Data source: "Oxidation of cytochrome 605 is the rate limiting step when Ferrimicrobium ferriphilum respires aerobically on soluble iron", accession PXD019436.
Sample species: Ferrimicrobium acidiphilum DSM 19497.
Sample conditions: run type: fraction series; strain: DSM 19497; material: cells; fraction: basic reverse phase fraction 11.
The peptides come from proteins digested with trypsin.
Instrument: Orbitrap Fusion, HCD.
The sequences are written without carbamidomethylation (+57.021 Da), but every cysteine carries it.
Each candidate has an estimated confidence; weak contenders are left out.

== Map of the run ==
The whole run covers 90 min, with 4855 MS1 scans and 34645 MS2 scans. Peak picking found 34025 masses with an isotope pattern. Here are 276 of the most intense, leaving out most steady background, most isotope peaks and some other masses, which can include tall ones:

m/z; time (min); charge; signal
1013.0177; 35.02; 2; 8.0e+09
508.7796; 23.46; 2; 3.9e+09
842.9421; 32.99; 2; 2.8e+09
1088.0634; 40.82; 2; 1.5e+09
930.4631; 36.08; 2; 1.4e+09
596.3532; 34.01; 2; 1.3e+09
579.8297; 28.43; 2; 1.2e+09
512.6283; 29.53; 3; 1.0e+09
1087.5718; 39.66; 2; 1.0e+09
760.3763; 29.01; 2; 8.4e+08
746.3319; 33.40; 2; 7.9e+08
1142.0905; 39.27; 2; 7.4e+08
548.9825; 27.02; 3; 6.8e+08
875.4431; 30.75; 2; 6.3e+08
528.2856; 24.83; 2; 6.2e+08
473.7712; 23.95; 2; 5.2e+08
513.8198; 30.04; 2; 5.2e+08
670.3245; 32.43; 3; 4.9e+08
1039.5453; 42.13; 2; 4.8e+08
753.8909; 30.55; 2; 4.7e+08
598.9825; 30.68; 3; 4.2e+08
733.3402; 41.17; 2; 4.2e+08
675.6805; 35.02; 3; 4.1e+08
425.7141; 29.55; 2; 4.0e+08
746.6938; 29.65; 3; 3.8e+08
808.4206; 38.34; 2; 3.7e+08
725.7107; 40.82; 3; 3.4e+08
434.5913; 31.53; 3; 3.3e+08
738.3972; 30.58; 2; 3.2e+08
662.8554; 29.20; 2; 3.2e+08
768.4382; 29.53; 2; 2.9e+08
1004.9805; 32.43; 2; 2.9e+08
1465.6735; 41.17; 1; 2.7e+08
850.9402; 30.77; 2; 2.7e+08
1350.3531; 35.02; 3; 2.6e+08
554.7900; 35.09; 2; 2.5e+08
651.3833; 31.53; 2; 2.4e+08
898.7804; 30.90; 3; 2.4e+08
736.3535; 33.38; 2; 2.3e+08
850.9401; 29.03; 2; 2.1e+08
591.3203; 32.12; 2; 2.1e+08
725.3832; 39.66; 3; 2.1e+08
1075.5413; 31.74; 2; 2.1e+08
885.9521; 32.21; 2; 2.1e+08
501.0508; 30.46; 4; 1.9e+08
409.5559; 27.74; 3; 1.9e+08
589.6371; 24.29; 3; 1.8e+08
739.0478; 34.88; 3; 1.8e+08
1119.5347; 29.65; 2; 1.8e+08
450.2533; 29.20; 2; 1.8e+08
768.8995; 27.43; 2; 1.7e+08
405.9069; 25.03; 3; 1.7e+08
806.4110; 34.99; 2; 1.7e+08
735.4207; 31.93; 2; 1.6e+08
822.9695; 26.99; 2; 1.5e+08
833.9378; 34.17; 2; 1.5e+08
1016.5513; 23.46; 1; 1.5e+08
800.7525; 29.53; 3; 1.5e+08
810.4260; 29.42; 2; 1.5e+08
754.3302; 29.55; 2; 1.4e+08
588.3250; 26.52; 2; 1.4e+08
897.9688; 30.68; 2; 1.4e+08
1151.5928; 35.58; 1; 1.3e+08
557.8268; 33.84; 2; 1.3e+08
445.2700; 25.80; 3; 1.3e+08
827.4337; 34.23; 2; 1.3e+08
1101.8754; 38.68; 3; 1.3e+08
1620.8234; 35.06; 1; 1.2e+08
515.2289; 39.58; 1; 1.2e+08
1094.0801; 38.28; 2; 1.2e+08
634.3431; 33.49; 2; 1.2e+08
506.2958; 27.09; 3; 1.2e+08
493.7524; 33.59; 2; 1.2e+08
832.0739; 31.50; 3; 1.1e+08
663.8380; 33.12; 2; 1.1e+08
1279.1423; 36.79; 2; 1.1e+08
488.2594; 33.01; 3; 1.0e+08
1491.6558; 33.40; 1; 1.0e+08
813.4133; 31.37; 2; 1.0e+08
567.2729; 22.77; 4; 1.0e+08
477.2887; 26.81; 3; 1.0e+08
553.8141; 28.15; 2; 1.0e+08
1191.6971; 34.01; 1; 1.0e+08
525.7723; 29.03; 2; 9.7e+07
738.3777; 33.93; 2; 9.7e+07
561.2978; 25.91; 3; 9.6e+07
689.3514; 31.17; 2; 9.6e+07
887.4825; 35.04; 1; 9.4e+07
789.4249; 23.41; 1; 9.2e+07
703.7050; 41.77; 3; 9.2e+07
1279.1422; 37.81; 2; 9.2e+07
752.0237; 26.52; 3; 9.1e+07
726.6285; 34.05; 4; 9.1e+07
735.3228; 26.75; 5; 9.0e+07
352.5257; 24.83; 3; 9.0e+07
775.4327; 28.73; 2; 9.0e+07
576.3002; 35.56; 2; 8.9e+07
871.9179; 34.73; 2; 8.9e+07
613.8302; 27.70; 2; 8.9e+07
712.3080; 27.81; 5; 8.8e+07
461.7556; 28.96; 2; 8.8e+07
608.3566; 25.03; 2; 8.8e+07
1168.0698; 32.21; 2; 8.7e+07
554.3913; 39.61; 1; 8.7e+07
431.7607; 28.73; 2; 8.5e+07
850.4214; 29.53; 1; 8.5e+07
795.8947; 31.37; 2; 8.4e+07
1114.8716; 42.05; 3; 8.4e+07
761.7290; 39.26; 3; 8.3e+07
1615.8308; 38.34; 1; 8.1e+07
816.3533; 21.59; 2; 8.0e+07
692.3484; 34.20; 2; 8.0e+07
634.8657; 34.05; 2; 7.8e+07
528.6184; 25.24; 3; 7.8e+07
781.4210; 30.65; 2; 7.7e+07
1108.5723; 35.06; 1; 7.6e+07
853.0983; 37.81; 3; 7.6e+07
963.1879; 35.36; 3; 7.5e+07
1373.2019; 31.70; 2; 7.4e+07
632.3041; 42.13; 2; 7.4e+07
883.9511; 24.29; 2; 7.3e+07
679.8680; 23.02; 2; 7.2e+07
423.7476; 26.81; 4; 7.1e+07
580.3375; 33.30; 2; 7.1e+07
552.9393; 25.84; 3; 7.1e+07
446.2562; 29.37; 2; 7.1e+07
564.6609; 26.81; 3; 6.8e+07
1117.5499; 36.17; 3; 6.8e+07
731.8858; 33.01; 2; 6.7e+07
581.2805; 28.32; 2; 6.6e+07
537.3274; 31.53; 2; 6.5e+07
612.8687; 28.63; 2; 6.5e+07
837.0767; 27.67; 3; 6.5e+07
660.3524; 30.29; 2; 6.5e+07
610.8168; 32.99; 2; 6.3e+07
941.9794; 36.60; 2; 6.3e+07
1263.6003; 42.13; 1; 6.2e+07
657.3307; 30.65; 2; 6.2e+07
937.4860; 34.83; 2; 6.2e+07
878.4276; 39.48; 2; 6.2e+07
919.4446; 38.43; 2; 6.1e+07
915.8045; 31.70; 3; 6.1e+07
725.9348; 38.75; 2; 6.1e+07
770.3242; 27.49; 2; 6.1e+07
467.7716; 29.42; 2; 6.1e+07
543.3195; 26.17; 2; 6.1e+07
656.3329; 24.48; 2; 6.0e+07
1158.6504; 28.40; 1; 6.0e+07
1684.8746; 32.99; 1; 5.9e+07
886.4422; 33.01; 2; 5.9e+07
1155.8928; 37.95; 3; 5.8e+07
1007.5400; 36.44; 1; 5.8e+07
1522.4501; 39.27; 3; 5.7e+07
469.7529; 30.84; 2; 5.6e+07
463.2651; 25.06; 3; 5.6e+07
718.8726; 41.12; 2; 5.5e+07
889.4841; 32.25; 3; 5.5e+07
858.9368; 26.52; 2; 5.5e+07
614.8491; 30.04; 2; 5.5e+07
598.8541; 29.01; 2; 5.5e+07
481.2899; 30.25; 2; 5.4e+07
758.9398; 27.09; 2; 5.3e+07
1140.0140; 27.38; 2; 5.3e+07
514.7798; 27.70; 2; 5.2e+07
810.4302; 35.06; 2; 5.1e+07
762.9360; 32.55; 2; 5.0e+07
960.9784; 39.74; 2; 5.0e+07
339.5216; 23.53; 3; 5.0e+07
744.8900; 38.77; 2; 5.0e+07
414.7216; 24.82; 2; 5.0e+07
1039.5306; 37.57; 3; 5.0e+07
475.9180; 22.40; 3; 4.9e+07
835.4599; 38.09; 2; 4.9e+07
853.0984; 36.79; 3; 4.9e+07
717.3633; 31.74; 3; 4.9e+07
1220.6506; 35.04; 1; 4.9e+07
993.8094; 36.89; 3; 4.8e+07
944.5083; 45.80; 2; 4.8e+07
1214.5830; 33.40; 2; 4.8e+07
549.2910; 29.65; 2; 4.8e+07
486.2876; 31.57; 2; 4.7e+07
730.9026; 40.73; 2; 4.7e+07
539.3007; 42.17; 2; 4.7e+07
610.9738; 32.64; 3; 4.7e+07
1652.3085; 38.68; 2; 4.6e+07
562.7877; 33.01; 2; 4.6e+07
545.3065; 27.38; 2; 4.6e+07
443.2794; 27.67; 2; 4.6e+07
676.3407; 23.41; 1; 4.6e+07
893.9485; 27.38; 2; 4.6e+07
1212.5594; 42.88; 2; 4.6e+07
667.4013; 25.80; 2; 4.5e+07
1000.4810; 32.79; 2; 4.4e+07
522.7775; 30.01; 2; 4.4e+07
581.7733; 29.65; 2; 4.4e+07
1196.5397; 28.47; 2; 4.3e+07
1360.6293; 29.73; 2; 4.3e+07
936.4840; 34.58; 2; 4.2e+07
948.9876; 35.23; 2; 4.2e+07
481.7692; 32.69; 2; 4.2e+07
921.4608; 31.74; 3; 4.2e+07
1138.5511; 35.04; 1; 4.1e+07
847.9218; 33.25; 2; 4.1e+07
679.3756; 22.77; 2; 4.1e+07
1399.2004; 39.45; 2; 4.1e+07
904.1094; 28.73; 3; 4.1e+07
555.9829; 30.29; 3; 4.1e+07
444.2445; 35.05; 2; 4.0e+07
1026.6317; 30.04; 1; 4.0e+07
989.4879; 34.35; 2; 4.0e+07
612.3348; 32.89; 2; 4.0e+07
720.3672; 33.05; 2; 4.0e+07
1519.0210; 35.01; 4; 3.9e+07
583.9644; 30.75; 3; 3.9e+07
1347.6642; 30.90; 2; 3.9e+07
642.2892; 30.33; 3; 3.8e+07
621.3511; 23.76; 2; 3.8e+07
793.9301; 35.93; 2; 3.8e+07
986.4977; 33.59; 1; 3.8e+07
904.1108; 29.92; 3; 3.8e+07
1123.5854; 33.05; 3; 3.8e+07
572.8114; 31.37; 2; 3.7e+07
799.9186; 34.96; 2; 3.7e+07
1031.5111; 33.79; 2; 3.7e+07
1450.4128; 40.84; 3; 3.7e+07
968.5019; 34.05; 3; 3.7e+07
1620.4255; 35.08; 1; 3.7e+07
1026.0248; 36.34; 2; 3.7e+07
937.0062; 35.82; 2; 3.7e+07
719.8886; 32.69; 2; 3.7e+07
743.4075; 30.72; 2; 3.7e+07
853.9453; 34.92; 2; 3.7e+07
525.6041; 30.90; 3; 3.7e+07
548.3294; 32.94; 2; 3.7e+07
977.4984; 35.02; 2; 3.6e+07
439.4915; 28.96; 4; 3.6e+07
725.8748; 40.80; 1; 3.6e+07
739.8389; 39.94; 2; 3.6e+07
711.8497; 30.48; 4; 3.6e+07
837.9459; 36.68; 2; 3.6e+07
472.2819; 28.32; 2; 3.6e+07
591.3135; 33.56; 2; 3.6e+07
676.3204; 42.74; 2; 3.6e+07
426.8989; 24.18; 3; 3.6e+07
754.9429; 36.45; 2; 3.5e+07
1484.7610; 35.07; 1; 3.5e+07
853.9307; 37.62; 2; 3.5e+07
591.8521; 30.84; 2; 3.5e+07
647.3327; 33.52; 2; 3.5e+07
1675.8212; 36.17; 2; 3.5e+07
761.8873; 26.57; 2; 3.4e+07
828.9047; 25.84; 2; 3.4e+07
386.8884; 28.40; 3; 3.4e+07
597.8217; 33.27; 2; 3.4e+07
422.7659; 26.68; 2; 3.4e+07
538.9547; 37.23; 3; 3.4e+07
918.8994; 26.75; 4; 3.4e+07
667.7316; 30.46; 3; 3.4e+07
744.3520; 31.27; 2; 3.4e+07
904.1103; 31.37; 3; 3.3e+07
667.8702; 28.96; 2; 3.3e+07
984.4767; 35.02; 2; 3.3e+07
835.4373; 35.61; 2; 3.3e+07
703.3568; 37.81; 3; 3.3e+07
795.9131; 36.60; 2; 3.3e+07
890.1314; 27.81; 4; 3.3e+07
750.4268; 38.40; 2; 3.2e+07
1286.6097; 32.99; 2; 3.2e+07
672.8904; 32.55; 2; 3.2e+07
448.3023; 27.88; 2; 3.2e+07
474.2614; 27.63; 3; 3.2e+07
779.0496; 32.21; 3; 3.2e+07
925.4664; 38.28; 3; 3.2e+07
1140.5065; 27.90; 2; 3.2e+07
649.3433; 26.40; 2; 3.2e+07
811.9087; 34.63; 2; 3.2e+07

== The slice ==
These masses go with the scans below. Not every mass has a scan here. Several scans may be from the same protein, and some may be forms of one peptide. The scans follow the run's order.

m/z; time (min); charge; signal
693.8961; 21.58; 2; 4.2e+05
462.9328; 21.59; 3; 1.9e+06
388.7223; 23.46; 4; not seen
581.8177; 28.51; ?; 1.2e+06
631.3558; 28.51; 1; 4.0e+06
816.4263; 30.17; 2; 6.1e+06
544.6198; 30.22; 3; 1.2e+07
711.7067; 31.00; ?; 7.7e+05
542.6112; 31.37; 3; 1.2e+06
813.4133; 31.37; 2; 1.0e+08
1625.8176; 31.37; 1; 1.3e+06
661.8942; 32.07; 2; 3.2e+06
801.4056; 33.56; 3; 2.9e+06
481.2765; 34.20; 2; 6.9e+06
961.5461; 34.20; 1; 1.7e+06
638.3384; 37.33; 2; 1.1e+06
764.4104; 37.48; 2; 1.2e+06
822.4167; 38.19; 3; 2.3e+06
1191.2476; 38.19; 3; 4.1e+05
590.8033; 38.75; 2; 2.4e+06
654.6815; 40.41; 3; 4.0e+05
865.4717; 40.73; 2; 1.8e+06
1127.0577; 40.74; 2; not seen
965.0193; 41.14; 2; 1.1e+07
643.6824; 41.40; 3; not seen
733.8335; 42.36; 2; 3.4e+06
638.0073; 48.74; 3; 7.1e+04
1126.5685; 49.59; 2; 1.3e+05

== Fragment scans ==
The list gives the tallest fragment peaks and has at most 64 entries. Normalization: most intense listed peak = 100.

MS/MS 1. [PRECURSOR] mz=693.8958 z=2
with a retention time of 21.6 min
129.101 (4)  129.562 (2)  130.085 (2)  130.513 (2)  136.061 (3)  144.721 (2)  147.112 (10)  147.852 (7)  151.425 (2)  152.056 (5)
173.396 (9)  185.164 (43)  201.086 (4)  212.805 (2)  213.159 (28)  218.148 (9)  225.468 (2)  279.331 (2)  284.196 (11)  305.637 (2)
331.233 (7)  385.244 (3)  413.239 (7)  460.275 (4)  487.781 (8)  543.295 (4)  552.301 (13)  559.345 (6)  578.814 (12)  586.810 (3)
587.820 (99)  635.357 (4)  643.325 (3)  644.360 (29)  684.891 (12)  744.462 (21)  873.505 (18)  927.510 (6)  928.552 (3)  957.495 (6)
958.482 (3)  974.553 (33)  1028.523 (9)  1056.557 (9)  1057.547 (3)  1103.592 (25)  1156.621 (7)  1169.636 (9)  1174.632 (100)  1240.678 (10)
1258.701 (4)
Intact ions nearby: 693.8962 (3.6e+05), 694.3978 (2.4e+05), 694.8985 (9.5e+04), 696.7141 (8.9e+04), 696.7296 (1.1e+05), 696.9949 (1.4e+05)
Peak labels:
y1 +K: 147.112
y2 +A: 218.148
y3 +L: 331.233
y4 +E: 460.275
y5 +V: 559.345
y7 +GK: 744.462
y8 +E: 873.505
y9 +T: 974.553
y9++: 487.781
y10 +E: 1103.592
y10++: 552.301
y11 +A: 1174.632
y11++: 587.820
y12++ +I: 644.360
b2 +VI: 213.159
b3 +A: 284.196
b4 +E: 413.239
b6 +TE: 643.325
b9 +GKV: 927.510
b10 +E: 1056.557
b11 +L: 1169.636
b12 +A: 1240.678
y1-H2O: 129.101
y1-NH3: 130.085
y10-H2O++: 543.295
y11-H2O: 1156.621
y11-H2O++: 578.814
y12-H2O++: 635.357
a2: 185.164
a4: 385.244
p-H2O++: 684.891
int. AE: 201.086
Candidate: VIAETEGKVELAK, 99%
Source protein: Thioredoxin (trxA1, A0A0D8FWZ9)

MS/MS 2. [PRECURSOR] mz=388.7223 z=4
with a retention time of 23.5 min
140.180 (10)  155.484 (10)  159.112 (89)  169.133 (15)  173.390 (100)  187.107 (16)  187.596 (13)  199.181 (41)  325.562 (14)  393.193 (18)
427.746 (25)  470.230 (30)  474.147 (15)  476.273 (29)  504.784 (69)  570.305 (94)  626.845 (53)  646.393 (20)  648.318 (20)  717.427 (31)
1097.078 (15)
Peak labels:
y5: 646.393
y6 +A: 717.427
y7++ +H: 427.746
y8++ +P: 476.273
y9++ +G: 504.784
y10++ +M: 570.305
y11++ +L: 626.845
b2 +SV: 187.107
a2: 159.112
Candidate: SVILMGPHAETLKR, 99%
Source protein: Acetoacetyl-CoA reductase (phbB, A0A0D8FTF2)

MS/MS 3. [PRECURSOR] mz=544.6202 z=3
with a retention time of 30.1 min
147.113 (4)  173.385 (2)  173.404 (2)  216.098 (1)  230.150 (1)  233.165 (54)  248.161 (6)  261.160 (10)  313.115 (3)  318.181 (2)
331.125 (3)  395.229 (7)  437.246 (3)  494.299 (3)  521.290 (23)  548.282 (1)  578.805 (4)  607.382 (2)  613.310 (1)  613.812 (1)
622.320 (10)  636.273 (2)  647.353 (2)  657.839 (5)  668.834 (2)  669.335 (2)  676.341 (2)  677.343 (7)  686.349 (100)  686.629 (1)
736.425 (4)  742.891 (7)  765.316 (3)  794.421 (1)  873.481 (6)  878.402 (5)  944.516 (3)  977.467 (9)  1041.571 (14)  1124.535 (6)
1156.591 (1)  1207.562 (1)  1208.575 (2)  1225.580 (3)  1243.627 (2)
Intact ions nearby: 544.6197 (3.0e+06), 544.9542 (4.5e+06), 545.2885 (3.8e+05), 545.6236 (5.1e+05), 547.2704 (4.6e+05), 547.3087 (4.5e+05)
Peak labels:
y1 +K: 147.113
y2 +T: 248.161
y3 +F: 395.229
y4 +V: 494.299
y5 +I: 607.382
y6 +E: 736.425
y7 +H: 873.481
y7++: 437.246
y8 +A: 944.516
y9 +P: 1041.571
y9++: 521.290
y10 +D: 1156.591
y10++: 578.805
y11 +S: 1243.627
y11++: 622.320
y12++ +A: 657.839
y13++ +G: 686.349
y14++ +I: 742.891
b2 +FI: 261.160
b3 +G: 318.181
y2-H2O: 230.150
y11-H2O++: 613.310
y11-NH3++: 613.812
y13-H2O++: 677.343
a2: 233.165
int. GAS: 216.098
int. GASD: 331.125
int. PAHEI: 548.282
int. PAHEIV: 647.353
Candidate: FIGASDPAHEIVFTK, 99%
Source protein: Cysteine desulfurase (sufS, A0A0D8FY97)

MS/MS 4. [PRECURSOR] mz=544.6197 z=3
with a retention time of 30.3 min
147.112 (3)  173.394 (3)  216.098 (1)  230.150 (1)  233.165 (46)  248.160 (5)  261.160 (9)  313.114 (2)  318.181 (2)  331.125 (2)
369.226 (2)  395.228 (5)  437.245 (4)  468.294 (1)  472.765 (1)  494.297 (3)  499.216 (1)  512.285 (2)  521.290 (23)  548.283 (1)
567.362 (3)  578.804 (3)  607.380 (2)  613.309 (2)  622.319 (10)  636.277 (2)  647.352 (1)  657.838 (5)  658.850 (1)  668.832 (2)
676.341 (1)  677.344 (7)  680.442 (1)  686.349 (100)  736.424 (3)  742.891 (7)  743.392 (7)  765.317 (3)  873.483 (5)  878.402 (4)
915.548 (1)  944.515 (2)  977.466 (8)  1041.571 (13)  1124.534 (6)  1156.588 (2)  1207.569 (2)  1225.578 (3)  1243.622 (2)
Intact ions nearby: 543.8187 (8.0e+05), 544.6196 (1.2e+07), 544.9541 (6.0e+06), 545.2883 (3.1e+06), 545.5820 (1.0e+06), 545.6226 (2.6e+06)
Same precursor as scan 3 and at about the same time. The peaks in common include scan 3's y9, y9++, y10++, y11, y11++, y12++, y13++ and y14++.
Peak labels:
y1 +K: 147.112
y2 +T: 248.160
y3 +F: 395.228
y4 +V: 494.297
y5 +I: 607.380
y6 +E: 736.424
y7 +H: 873.483
y7++: 437.245
y8 +A: 944.515
y8++: 472.765
y9 +P: 1041.571
y9++: 521.290
y10++ +D: 578.804
y11 +S: 1243.622
y11++: 622.319
y12++ +A: 657.838
y13++ +G: 686.349
y14++ +I: 742.891
b2 +FI: 261.160
b3 +G: 318.181
y2-H2O: 230.150
y9-H2O++: 512.285
y11-H2O++: 613.309
y13-H2O++: 677.344
a2: 233.165
int. GAS: 216.098
int. GASD: 331.125
int. PAHEI: 548.283
int. PAHEIV: 647.352
y14++ isotope: 743.392
Candidate: FIGASDPAHEIVFTK, 99%
Source protein: Cysteine desulfurase (sufS, A0A0D8FY97)

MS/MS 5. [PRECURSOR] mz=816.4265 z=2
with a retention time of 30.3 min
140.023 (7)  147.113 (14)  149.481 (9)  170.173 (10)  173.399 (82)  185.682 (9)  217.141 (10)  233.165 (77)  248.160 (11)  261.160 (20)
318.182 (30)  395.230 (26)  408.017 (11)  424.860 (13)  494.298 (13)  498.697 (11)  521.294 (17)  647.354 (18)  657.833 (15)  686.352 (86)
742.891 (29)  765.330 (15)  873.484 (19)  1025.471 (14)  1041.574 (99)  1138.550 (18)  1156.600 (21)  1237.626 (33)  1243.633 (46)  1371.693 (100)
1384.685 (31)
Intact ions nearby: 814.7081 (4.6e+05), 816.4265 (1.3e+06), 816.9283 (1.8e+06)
Same neutral mass as scan 3, at another charge and at about the same time. The peaks in common include that scan's y7, y9, y9++, y10, y11, y12++, y13++ and y14++.
Peak labels:
y1 +K: 147.113
y2 +T: 248.160
y3 +F: 395.230
y4 +V: 494.298
y7 +HEI: 873.484
y9 +PA: 1041.574
y9++: 521.294
y10 +D: 1156.600
y11 +S: 1243.633
y12++ +A: 657.833
y13 +G: 1371.693
y13++: 686.352
y14++ +I: 742.891
b2 +FI: 261.160
b3 +G: 318.182
b10: 1025.471
b11 +I: 1138.550
b12 +V: 1237.626
b13 +F: 1384.685
a2: 233.165
int. PAHEIV: 647.354
Candidate: FIGASDPAHEIVFTK, 99%
Source protein: Cysteine desulfurase (sufS, A0A0D8FY97)

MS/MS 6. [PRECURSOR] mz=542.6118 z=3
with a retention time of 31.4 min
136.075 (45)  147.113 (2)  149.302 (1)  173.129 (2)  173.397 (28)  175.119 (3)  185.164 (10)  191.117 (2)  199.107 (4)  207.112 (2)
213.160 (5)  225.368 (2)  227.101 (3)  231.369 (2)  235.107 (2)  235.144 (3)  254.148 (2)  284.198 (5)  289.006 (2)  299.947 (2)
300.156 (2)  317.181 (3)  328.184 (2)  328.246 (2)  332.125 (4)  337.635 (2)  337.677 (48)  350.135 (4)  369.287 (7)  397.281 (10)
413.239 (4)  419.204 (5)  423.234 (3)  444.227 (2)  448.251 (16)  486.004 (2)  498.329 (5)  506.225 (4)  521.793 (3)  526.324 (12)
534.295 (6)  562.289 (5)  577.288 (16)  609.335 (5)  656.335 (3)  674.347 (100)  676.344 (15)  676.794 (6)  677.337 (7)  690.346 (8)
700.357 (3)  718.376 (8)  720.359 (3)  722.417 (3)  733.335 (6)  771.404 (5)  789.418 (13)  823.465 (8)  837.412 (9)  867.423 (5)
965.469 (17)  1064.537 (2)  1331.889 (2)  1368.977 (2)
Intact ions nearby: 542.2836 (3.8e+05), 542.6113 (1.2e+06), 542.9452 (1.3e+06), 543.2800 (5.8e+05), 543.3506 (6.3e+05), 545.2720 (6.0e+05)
Peak labels:
y1 +R: 175.119
y4 +SSV: 448.251
y5 +E: 577.288
y6 +P: 674.347
y6++: 337.677
y7 +Y: 837.412
y7++: 419.204
y9 +GA: 965.469
y10 +V: 1064.537
b2 +IV: 213.160
b3 +D: 328.184
b5 +SF: 562.289
b7 +VG: 718.376
b8 +A: 789.418
y6-H2O: 656.335
b8-H2O: 771.404
a2: 185.164
a5: 534.295
int. PE-CO: 199.107
int. SF-CO: 207.112
int. PE: 227.101
int. SF: 235.107
int. DSF-H2O: 332.125
int. DSF: 350.135
imm(Y): 136.075
Candidate: IVDSFVGAYPESSVR, 99%
Source protein: Thioredoxin (trxA1, A0A0D8FWZ9)

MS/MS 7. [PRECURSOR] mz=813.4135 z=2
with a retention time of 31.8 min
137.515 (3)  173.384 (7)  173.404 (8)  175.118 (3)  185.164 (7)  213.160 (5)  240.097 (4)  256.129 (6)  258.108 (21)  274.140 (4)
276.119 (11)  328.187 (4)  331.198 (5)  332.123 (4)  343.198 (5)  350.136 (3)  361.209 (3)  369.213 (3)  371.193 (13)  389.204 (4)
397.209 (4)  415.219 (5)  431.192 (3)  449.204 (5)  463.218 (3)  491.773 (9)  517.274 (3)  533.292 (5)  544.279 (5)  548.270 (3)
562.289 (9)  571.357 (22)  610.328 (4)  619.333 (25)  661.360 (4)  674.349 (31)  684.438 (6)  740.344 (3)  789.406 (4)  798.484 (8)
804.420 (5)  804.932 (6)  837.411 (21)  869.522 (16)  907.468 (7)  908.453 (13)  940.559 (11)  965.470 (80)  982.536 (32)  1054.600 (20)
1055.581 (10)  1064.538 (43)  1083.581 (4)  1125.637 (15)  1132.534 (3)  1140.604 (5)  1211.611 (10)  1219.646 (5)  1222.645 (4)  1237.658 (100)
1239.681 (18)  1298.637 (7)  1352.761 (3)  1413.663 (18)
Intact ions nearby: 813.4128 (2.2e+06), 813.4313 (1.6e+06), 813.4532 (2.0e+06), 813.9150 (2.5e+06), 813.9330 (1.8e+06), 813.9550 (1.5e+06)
Same neutral mass as scan 6, at another charge and at about the same time. Shared peaks include scan 6's b2, b3, b5, y1, y6, y7, y9 and y10.
Peak labels:
y1 +R: 175.118
y6: 674.349
y7 +Y: 837.411
y8 +A: 908.453
y9 +G: 965.470
y10 +V: 1064.538
y11 +F: 1211.611
y12 +S: 1298.637
y13 +D: 1413.663
b2 +IV: 213.160
b3 +D: 328.187
b4 +S: 415.219
b5 +F: 562.289
b6 +V: 661.360
b4-H2O: 397.209
b5-H2O: 544.279
a2: 185.164
int. SSV-H2O: 256.129
int. SSV: 274.140
int. DSF-H2O: 332.123
int. DSF: 350.136
int. VDSF: 449.204
Candidate: IVDSFVGAYPESSVR, 99%
Source protein: Thioredoxin (trxA1, A0A0D8FWZ9)

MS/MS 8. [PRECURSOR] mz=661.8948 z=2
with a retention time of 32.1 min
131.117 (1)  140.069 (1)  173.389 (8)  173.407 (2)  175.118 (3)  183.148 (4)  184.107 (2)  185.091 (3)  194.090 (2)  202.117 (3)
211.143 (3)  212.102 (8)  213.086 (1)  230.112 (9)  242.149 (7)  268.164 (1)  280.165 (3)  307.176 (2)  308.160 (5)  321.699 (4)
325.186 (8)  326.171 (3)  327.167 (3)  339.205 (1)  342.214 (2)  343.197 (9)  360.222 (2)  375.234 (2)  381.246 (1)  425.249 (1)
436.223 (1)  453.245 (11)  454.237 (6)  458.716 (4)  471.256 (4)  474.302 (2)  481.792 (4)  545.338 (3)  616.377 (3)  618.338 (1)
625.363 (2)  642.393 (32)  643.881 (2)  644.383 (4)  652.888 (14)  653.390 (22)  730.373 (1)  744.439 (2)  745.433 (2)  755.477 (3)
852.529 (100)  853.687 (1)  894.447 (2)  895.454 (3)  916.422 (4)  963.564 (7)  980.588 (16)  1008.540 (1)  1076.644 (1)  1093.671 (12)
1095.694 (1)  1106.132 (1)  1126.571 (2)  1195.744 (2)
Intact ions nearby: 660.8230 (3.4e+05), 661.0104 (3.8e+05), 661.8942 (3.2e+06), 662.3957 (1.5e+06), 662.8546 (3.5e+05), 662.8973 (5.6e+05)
Peak labels:
y1 +R: 175.118
y3 +LS: 375.234
y4 +V: 474.302
y5 +A: 545.338
y6 +P: 642.393
y6++: 321.699
y7 +I: 755.477
y8 +P: 852.529
y9 +Q: 980.588
y10 +L: 1093.671
b2 +QT: 230.112
b3 +L: 343.197
b4 +Q: 471.256
y6-NH3: 625.363
y9-NH3: 963.564
y9-H2O++: 481.792
y10-NH3: 1076.644
b2-H2O: 212.102
b2-NH3: 213.086
b3-H2O: 325.186
b3-NH3: 326.171
b4-H2O: 453.245
a2: 202.117
p-H2O++: 652.888
int. PI-CO: 183.148
int. PI: 211.143
int. LQ: 242.149
int. PAV: 268.164
int. IPAV: 381.246
p-H2O++ isotope: 653.390
Candidate: QTLQPIPAVLSR, 99%
Source protein: DNA integrity scanning protein DisA (disA, A0A0D8FUP1)

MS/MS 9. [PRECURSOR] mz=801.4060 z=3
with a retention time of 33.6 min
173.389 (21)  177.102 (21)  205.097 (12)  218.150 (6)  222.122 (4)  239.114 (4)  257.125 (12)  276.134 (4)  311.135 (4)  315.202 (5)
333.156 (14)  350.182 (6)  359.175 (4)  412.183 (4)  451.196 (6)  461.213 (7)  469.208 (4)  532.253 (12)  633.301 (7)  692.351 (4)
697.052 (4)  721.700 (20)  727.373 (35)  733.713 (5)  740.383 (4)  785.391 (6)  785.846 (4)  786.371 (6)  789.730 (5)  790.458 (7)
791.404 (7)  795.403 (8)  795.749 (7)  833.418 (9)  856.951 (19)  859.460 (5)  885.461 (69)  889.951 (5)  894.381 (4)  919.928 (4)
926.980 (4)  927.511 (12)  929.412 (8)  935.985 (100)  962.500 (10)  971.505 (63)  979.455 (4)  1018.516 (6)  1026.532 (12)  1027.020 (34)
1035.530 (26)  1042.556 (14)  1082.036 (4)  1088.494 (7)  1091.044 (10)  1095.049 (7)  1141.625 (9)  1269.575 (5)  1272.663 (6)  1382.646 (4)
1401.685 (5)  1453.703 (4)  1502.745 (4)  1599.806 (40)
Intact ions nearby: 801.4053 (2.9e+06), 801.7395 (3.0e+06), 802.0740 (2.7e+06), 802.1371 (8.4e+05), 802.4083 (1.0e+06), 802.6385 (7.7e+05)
Peak labels:
y2 +AK: 218.150
y8: 790.458
y10 +N(+0.98)H: 1042.556
y11 +V: 1141.625
y12 +M: 1272.663
y14 +TE: 1502.745
y15 +P: 1599.806
y16++ +I: 856.951
y17++ +G: 885.461
y18++ +T: 935.985
y19++ +A: 971.505
y20++ +Q: 1035.530
b2 +GF: 205.097
b3 +Q: 333.156
b4 +Q: 461.213
b5 +A: 532.253
b6 +T: 633.301
y13-H2O++: 692.351
y15-H2O++: 791.404
y18-H2O++: 926.980
y19-H2O++: 962.500
y20-H2O++: 1026.532
y20-NH3++: 1027.020
y21-NH3++: 1091.044
b8-H2O: 785.391
b8-NH3: 786.371
a2: 177.102
p-H2O+++: 795.403
int. QQ: 257.125
int. FQ: 276.134
Candidate: GFQQATGIPTEMVN(+0.98)HSTGTLLAK, 98%
Source protein: Putative 2-aminoethylphosphonate-binding periplasmic protein (phnS, A0A0D8FUI5)

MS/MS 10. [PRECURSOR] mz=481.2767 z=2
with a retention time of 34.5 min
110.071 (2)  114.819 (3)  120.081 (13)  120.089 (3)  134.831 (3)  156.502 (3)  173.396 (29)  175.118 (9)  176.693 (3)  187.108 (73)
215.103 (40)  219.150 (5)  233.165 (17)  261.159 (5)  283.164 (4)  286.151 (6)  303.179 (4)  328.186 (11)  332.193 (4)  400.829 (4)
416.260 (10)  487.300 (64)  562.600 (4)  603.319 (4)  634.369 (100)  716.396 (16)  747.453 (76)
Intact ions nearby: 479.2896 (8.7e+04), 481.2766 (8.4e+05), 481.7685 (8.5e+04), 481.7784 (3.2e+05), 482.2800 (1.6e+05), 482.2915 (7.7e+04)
Peak labels:
y1 +R: 175.118
y2 +Q: 303.179
y3 +L: 416.260
y4 +A: 487.300
y5 +F: 634.369
y6 +L: 747.453
b2 +DV: 215.103
b3 +L: 328.186
y2-NH3: 286.151
a2: 187.108
int. LF-CO: 233.165
int. LF: 261.159
imm(F): 120.081
Candidate: DVLFALQR, 99%
Source protein: DNA integrity scanning protein DisA (disA, A0A0D8FUP1)

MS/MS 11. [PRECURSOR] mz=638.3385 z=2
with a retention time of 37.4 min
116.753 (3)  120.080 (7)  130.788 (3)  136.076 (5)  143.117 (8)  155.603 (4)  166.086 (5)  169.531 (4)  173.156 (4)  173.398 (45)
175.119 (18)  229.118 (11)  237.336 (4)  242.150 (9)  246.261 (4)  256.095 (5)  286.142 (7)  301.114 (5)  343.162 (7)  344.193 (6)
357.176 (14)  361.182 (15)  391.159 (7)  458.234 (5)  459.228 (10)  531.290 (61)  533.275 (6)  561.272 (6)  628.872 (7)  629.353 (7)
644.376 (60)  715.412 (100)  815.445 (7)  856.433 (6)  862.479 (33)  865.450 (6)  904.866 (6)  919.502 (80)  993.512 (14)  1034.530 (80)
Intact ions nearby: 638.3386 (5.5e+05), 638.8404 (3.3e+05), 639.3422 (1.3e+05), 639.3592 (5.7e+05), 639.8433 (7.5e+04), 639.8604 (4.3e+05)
Peak labels:
y1 +R: 175.119
y3 +AD: 361.182
y5 +GL: 531.290
y6 +L: 644.376
y7 +A: 715.412
y8 +F: 862.479
y9 +G: 919.502
y10 +D: 1034.530
b3 +AGL: 242.150
b4 +D: 357.176
b6 +GF: 561.272
a6: 533.275
int. LD: 229.118
int. GLD: 286.142
int. GLDG: 343.162
imm(F): 120.080
Candidate: AGLDGFALGLADR, 99%
Source protein: Acetoacetyl-CoA reductase (phbB, A0A0D8FTF2)

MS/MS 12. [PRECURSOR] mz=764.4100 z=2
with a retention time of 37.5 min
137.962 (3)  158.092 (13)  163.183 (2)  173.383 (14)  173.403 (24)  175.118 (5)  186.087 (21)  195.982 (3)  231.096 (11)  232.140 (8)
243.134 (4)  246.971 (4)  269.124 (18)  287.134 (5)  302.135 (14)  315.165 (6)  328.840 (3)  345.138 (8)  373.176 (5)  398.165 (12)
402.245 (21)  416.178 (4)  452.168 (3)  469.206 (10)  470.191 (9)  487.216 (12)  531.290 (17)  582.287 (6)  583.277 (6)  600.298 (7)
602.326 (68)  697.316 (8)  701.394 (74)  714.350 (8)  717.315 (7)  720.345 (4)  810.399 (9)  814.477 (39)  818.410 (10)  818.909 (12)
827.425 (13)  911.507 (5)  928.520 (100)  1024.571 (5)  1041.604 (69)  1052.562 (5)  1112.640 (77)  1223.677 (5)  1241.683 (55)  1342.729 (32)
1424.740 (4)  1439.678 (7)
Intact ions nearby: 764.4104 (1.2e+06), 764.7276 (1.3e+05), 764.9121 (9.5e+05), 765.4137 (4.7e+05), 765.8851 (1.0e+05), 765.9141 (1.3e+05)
Peak labels:
y1 +R: 175.118
y2 +G: 232.140
y4 +GL: 402.245
y5 +Q(+0.98): 531.290
y6 +A: 602.326
y7 +V: 701.394
y8 +L: 814.477
y9 +N: 928.520
y10 +L: 1041.604
y11 +A: 1112.640
y12 +E: 1241.683
y13 +T: 1342.729
b2 +NA: 186.087
b3 +T: 287.134
b4 +E: 416.178
b5 +A: 487.216
b6 +L: 600.298
b8 +NL: 827.425
y10-NH3: 1024.571
y12-H2O: 1223.677
b3-H2O: 269.124
b4-H2O: 398.165
b5-H2O: 469.206
b5-NH3: 470.191
b6-H2O: 582.287
b6-NH3: 583.277
b7-NH3: 697.316
b8-NH3: 810.399
a2: 158.092
int. TE: 231.096
int. ATE: 302.135
Candidate: NATEALNLVAQ(+0.98)GLGR, 99%
Source protein: Cysteine desulfurase (sufS, A0A0D8FY97)

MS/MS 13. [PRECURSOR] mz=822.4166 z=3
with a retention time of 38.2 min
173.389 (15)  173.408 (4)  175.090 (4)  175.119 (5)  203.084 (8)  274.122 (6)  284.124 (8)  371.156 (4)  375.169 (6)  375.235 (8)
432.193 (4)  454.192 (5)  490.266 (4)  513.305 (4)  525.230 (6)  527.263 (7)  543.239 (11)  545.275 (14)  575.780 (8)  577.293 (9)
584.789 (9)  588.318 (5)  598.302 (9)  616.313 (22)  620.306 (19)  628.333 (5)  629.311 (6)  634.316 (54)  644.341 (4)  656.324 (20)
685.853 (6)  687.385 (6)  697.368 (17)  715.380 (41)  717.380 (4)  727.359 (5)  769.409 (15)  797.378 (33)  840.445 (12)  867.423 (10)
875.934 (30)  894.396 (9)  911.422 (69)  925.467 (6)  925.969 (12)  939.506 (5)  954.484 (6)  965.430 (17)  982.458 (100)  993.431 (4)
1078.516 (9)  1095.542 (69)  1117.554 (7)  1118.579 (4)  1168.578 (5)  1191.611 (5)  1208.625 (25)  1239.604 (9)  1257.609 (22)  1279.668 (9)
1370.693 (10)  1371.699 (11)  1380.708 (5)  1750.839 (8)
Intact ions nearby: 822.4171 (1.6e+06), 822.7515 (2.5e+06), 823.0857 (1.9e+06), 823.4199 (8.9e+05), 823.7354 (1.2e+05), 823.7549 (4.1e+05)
Peak labels:
y1 +R: 175.119
y3 +SI: 375.235
y4 +D: 490.266
y5 +S: 577.293
y6 +G: 634.316
y7 +Y: 797.378
y8 +N: 911.422
y9 +A: 982.458
y10 +I: 1095.542
y11 +I: 1208.625
y12 +A: 1279.668
y13 +T: 1380.708
y17++: 875.934
y18++ +V: 925.467
b2 +AM: 203.084
b3 +A: 274.122
b4 +T: 375.169
b5 +G: 432.193
b6 +L: 545.275
b7 +A: 616.313
b8 +V: 715.380
b14: 1257.609
b15 +I: 1370.693
y8-NH3: 894.396
y9-NH3: 965.430
y10-NH3: 1078.516
y17-NH3++: 867.423
b6-H2O: 527.263
b7-H2O: 598.302
b8-H2O: 697.368
b14-H2O: 1239.604
a2: 175.090
a7: 588.318
a8: 687.385
int. PAD: 284.124
int. PADS: 371.156
int. PADSTA: 543.239
y18++ isotope: 925.969
b15 isotope: 1371.699
Candidate: AMATGLAVPADSTAIIANYGSDSIR, 99%
Source protein: Bifunctional protein PaaZ (paaZ2, A0A0D8FV67)

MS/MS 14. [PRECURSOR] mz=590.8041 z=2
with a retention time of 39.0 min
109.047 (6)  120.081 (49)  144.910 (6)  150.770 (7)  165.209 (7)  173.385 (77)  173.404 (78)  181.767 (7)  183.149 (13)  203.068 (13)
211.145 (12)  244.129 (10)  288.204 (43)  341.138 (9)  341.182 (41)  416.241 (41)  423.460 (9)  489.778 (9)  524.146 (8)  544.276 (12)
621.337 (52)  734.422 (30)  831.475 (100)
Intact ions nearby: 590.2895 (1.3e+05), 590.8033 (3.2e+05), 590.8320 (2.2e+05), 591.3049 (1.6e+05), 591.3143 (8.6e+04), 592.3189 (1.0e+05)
Peak labels:
y2 +IR: 288.204
y5 +FAD: 621.337
y6 +I: 734.422
y7 +P: 831.475
y7++: 416.241
y8++ +F: 489.778
b2 +SD: 203.068
int. PI-CO: 183.149
int. PI: 211.145
int. PIFAD: 544.276
imm(F): 120.081
Candidate: SDFPIFADIR, 99%
Source protein: Cysteine desulfurase (sufS, A0A0D8FY97)

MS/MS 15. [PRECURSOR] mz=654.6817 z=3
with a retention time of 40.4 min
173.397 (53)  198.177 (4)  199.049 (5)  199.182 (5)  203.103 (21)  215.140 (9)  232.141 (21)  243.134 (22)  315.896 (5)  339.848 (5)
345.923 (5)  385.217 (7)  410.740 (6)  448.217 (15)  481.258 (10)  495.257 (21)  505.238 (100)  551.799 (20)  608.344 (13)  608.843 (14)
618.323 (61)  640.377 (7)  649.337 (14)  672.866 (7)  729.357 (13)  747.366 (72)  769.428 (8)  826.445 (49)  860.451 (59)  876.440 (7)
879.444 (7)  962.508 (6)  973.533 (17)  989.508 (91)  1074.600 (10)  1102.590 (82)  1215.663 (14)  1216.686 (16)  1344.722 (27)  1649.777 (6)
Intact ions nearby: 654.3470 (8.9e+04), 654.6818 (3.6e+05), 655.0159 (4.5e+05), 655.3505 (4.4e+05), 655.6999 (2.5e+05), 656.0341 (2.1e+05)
Peak labels:
y2 +GR: 232.141
y4 +TD: 448.217
y5 +G: 505.238
y6 +L: 618.323
y7 +E: 747.366
y8 +L: 860.451
y9 +L: 973.533
b6: 640.377
b7 +E: 769.428
b7++: 385.217
b8 +G: 826.445
b9 +Y: 989.508
b9++: 495.257
b10 +L: 1102.590
b10++: 551.799
b11++ +L: 608.344
b12 +E: 1344.722
b12++: 672.866
y7-H2O: 729.357
a10: 1074.600
int. EI-CO: 215.140
int. EI: 243.134
b11++ isotope: 608.843
Candidate: RIGAEIEGYLLELGTDGR, 99%
Source protein: DNA integrity scanning protein DisA (disA, A0A0D8FUP1)

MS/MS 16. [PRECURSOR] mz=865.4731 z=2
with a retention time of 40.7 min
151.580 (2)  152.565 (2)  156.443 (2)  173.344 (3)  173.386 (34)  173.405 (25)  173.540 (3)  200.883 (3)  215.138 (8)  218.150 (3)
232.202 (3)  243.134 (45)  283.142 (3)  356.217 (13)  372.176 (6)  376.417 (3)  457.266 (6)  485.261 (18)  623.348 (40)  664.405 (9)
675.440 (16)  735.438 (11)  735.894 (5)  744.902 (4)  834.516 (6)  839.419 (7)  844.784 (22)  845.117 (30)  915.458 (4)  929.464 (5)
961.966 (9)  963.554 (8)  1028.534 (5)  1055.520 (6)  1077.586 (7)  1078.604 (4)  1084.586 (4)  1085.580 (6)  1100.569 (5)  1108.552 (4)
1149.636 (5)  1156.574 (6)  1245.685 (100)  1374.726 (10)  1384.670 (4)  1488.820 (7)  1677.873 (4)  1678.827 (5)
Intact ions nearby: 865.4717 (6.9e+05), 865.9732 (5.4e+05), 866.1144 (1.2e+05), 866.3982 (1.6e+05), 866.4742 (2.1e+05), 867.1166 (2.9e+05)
Peak labels:
y2 +AK: 218.150
y6: 664.405
y7 +A: 735.438
y8 +V: 834.516
y9 +E: 963.554
y10 +N: 1077.586
y12 +PA: 1245.685
y12++: 623.348
y13 +E: 1374.726
b2 +LE: 243.134
b3 +L: 356.217
b4 +E: 485.261
y14-NH3++: 735.894
a2: 215.138
a4: 457.266
int. PAN: 283.142
int. ELE: 372.176
Candidate: LELEPANEVAGYLLAK, 99%
Source protein: Thioredoxin (trxA1, A0A0D8FWZ9)

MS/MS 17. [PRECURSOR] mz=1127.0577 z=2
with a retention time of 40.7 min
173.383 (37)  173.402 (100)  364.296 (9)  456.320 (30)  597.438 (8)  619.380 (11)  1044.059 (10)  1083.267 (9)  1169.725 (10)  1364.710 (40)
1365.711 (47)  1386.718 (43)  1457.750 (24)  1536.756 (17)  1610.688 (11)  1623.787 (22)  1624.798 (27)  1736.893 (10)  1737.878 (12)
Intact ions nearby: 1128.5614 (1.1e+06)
Peak labels:
y4: 456.320
y5 +Y: 619.380
y12: 1364.710
y14 +GD: 1536.756
y15 +S: 1623.787
y16 +L: 1736.893
y12 isotope: 1365.711
y15 isotope: 1624.798
Candidate: GQALM(+15.99)LSGDPQ(+0.98)GDSLFYPIVK, 80%
Source protein: Putative 2-aminoethylphosphonate-binding periplasmic protein (phnS, A0A0D8FUI5), if the peptide is right

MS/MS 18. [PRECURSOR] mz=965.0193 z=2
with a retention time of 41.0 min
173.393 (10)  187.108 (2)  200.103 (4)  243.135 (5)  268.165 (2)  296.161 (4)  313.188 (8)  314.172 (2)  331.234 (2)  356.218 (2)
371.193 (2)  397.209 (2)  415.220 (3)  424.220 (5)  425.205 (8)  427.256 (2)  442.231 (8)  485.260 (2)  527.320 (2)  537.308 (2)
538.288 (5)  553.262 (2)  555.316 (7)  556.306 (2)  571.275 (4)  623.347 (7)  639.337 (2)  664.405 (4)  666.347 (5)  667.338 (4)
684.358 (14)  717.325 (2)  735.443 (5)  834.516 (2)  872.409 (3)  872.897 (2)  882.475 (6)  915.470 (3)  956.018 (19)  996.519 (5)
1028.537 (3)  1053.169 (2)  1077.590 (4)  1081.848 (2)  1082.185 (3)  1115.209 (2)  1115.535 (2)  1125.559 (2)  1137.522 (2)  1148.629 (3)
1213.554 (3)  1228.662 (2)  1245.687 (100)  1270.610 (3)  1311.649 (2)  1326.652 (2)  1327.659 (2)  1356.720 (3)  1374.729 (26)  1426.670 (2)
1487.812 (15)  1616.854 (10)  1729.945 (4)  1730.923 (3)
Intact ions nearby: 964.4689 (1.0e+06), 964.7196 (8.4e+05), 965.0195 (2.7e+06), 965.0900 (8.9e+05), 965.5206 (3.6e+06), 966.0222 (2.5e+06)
Against scan 16, this peptide measures about 199.09 Da heavier. The peaks in common include that scan's y6, y7, y8, y10, y12, y12++ and y13. Moved by the same mass: that scan's b2 to 442.231 (b4 here), b3 to 555.316 (b5 here), b4 to 684.358 (b6 here).
Peak labels:
y3 +LAK: 331.234
y6 +GYL: 664.405
y7 +A: 735.443
y8 +V: 834.516
y10 +NE: 1077.590
y11 +A: 1148.629
y12 +P: 1245.687
y12++: 623.347
y13 +E: 1374.729
y14 +L: 1487.812
y15 +E: 1616.854
y16 +L: 1729.945
b2 +QA: 200.103
b3 +L: 313.188
b4 +E: 442.231
b5 +L: 555.316
b6 +E: 684.358
y12-NH3: 1228.662
y13-H2O: 1356.720
b3-NH3: 296.161
b4-H2O: 424.220
b4-NH3: 425.205
b5-H2O: 537.308
b5-NH3: 538.288
b6-H2O: 666.347
b6-NH3: 667.338
a5: 527.320
p-H2O++: 956.018
int. LE: 243.135
int. ALE: 314.172
int. LEL: 356.218
int. ALEL: 427.256
int. LELE: 485.260
Candidate: QALELEPANEVAGYLLAK, 99%
Source protein: Thioredoxin (trxA1, A0A0D8FWZ9)
Another precursor seems to contribute: SWGNQWSESSPGYDWENPYYQALK [z=3] - y7 882.475, y8 996.519, y9 1125.559, y11 1426.670

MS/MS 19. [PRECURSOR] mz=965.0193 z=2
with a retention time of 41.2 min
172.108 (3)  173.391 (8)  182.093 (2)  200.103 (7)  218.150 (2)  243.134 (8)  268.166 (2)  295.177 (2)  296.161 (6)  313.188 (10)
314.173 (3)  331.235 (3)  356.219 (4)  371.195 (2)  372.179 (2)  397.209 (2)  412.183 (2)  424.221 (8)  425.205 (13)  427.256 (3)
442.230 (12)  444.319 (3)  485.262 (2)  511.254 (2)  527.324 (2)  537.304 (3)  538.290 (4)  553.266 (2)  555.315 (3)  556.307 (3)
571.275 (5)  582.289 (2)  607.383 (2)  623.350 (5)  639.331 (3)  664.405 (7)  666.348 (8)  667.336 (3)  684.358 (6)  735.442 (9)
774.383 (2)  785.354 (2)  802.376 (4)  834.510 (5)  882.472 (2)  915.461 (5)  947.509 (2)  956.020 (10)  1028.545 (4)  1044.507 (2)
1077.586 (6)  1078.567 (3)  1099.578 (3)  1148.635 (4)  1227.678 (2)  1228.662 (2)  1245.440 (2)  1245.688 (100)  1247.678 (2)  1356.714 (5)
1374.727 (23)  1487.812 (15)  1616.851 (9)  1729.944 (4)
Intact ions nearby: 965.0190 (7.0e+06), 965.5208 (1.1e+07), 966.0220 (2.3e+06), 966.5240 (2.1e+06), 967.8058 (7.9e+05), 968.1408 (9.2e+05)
The same precursor as scan 18 and at about the same time. The peaks in common include that scan's y10, y11, y12, y12++, y13, y14, y15 and y16.
Peak labels:
y2 +AK: 218.150
y3 +L: 331.235
y4 +L: 444.319
y5 +Y: 607.383
y6 +G: 664.405
y7 +A: 735.442
y8 +V: 834.510
y10 +NE: 1077.586
y11 +A: 1148.635
y12 +P: 1245.688
y12++: 623.350
y13 +E: 1374.727
y14 +L: 1487.812
y15 +E: 1616.851
y16 +L: 1729.944
b2 +QA: 200.103
b3 +L: 313.188
b4 +E: 442.230
b5 +L: 555.315
b6 +E: 684.358
y12-H2O: 1227.678
y12-NH3: 1228.662
y13-H2O: 1356.714
b2-H2O: 182.093
b3-H2O: 295.177
b3-NH3: 296.161
b4-H2O: 424.221
b4-NH3: 425.205
b5-H2O: 537.304
b5-NH3: 538.290
b6-H2O: 666.348
b6-NH3: 667.336
a2: 172.108
a5: 527.324
p-H2O++: 956.020
int. LE: 243.134
int. ALE: 314.173
int. LEL: 356.219
int. ELE: 372.179
int. EPAN: 412.183
int. ALEL: 427.256
int. LELE: 485.262
int. PANEV: 511.254
int. PANEVA: 582.289
Candidate: QALELEPANEVAGYLLAK, 99%
Source protein: Thioredoxin (trxA1, A0A0D8FWZ9)

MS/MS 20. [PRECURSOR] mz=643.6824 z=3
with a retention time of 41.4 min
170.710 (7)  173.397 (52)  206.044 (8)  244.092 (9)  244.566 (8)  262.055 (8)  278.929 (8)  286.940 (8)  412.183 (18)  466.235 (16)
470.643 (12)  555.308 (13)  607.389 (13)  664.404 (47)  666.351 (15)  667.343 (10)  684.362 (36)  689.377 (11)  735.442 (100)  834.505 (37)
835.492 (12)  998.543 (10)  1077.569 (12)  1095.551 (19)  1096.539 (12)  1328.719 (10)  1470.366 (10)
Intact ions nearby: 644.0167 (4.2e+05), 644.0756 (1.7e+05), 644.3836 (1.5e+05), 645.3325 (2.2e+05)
Same neutral mass as scan 18, at another charge and at about the same time. Shared peaks include that scan's b5, b6, y6, y7 and y8.
Peak labels:
y5: 607.389
y6 +G: 664.404
y7 +A: 735.442
y8 +V: 834.505
b5: 555.308
b6 +E: 684.362
b10: 1095.551
b6-H2O: 666.351
b6-NH3: 667.343
int. NE: 244.092
int. EPAN: 412.183
Candidate: QALELEPANEVAGYLLAK, 90%
Source protein: Thioredoxin (trxA1, A0A0D8FWZ9)

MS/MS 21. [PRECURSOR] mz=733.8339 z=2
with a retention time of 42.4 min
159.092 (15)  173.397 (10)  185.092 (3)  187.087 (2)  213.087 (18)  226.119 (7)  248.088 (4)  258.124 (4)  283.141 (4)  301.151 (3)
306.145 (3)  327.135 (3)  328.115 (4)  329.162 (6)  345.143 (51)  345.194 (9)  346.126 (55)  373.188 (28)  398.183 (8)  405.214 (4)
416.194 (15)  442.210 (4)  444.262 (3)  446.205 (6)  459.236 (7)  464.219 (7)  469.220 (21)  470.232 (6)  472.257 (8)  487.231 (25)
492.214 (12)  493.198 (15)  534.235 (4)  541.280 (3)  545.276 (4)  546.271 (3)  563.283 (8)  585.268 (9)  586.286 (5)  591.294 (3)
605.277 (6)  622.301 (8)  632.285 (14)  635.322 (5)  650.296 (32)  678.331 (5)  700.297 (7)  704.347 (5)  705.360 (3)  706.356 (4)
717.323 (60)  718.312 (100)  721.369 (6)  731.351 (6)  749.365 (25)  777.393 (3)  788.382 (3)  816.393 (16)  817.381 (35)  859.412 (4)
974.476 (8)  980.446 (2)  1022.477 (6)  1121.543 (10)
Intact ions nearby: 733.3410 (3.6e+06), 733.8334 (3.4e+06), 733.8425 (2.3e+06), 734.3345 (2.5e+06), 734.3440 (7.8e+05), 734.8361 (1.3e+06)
Peak labels: -
Candidate: no confident match

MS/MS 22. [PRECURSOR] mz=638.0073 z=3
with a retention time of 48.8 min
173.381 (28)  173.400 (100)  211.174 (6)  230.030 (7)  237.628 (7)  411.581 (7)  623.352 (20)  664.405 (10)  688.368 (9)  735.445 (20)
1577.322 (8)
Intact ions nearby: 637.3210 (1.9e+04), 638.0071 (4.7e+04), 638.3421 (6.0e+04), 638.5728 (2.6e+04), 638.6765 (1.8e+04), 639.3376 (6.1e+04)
Relative to scan 18, this peptide measures about 17.02 Da lighter. The peaks in common include that scan's y6, y7 and y12++.
Peak labels:
y6: 664.405
y7 +A: 735.445
y12++: 623.352
Candidate: (-17.03)-QALELEPANEVAGYLLAK, 60%
Source protein: Thioredoxin (trxA1, A0A0D8FWZ9), if the peptide is right

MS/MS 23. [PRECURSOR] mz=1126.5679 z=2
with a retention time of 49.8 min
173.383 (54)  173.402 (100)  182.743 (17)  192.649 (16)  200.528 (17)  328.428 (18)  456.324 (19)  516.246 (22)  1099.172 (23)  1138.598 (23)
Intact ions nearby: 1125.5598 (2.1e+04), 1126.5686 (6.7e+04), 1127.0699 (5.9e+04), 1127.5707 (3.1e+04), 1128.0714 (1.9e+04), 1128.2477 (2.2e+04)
Peak labels:
y4: 456.324
y10: 1138.598
Candidate: GQALM(+15.99)LSGDPQGDSLFYPIVK, 60%
Source protein: Putative 2-aminoethylphosphonate-binding periplasmic protein (phnS, A0A0D8FUI5), if the peptide is right

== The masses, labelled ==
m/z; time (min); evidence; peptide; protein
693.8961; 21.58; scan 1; VIAETEGKVELAK; trxA1
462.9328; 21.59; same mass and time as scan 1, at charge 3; VIAETEGKVELAK; trxA1
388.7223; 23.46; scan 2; SVILMGPHAETLKR; phbB
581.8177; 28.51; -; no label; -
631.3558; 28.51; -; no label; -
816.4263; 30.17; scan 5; FIGASDPAHEIVFTK; sufS
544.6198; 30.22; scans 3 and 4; FIGASDPAHEIVFTK; sufS
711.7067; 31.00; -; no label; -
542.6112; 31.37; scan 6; IVDSFVGAYPESSVR; trxA1
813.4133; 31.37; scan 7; IVDSFVGAYPESSVR; trxA1
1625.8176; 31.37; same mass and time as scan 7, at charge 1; IVDSFVGAYPESSVR; trxA1
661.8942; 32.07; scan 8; QTLQPIPAVLSR; disA
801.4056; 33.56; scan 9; GFQQATGIPTEMVN(+0.98)HSTGTLLAK; phnS
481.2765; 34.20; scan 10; DVLFALQR; disA
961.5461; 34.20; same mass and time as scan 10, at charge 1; DVLFALQR; disA
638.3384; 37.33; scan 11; AGLDGFALGLADR; phbB
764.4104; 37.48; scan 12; NATEALNLVAQ(+0.98)GLGR; sufS
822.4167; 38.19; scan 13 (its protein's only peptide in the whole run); AMATGLAVPADSTAIIANYGSDSIR; paaZ2 (rests on one peptide)
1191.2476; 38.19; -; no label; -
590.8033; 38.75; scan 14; SDFPIFADIR; sufS
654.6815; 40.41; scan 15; RIGAEIEGYLLELGTDGR; disA
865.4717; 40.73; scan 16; LELEPANEVAGYLLAK; trxA1
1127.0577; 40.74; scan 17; GQALM(+15.99)LSGDPQ(+0.98)GDSLFYPIVK (uncertain); phnS, if the peptide is right
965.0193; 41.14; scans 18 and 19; QALELEPANEVAGYLLAK; trxA1
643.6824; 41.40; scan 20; QALELEPANEVAGYLLAK; trxA1
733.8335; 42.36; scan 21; no label; -
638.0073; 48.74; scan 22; (-17.03)-QALELEPANEVAGYLLAK (uncertain); trxA1, if the peptide is right
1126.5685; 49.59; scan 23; GQALM(+15.99)LSGDPQGDSLFYPIVK (uncertain); phnS, if the peptide is right

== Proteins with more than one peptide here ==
- Scans 1, 6, 7, 16, 18, 19 and 20: 4 peptides of Thioredoxin (trxA1, A0A0D8FWZ9). These scans cover residues 45-57, 86-100 and 127-144 of its 237 residues. Scan 22 may belong here too.
- Scans 2 and 11: 2 peptides of Acetoacetyl-CoA reductase (phbB, A0A0D8FTF2). These scans cover residues 37-50 and 167-179 of its 255 residues.
- Scans 3, 4, 5, 12 and 14: 3 peptides of Cysteine desulfurase (sufS, A0A0D8FY97). These scans cover residues 15-24 and 84-113 of its 416 residues.
- Scans 8, 10 and 15: 3 peptides of DNA integrity scanning protein DisA (disA, A0A0D8FUP1). These scans cover residues 139-150, 185-192 and 198-215 of its 366 residues.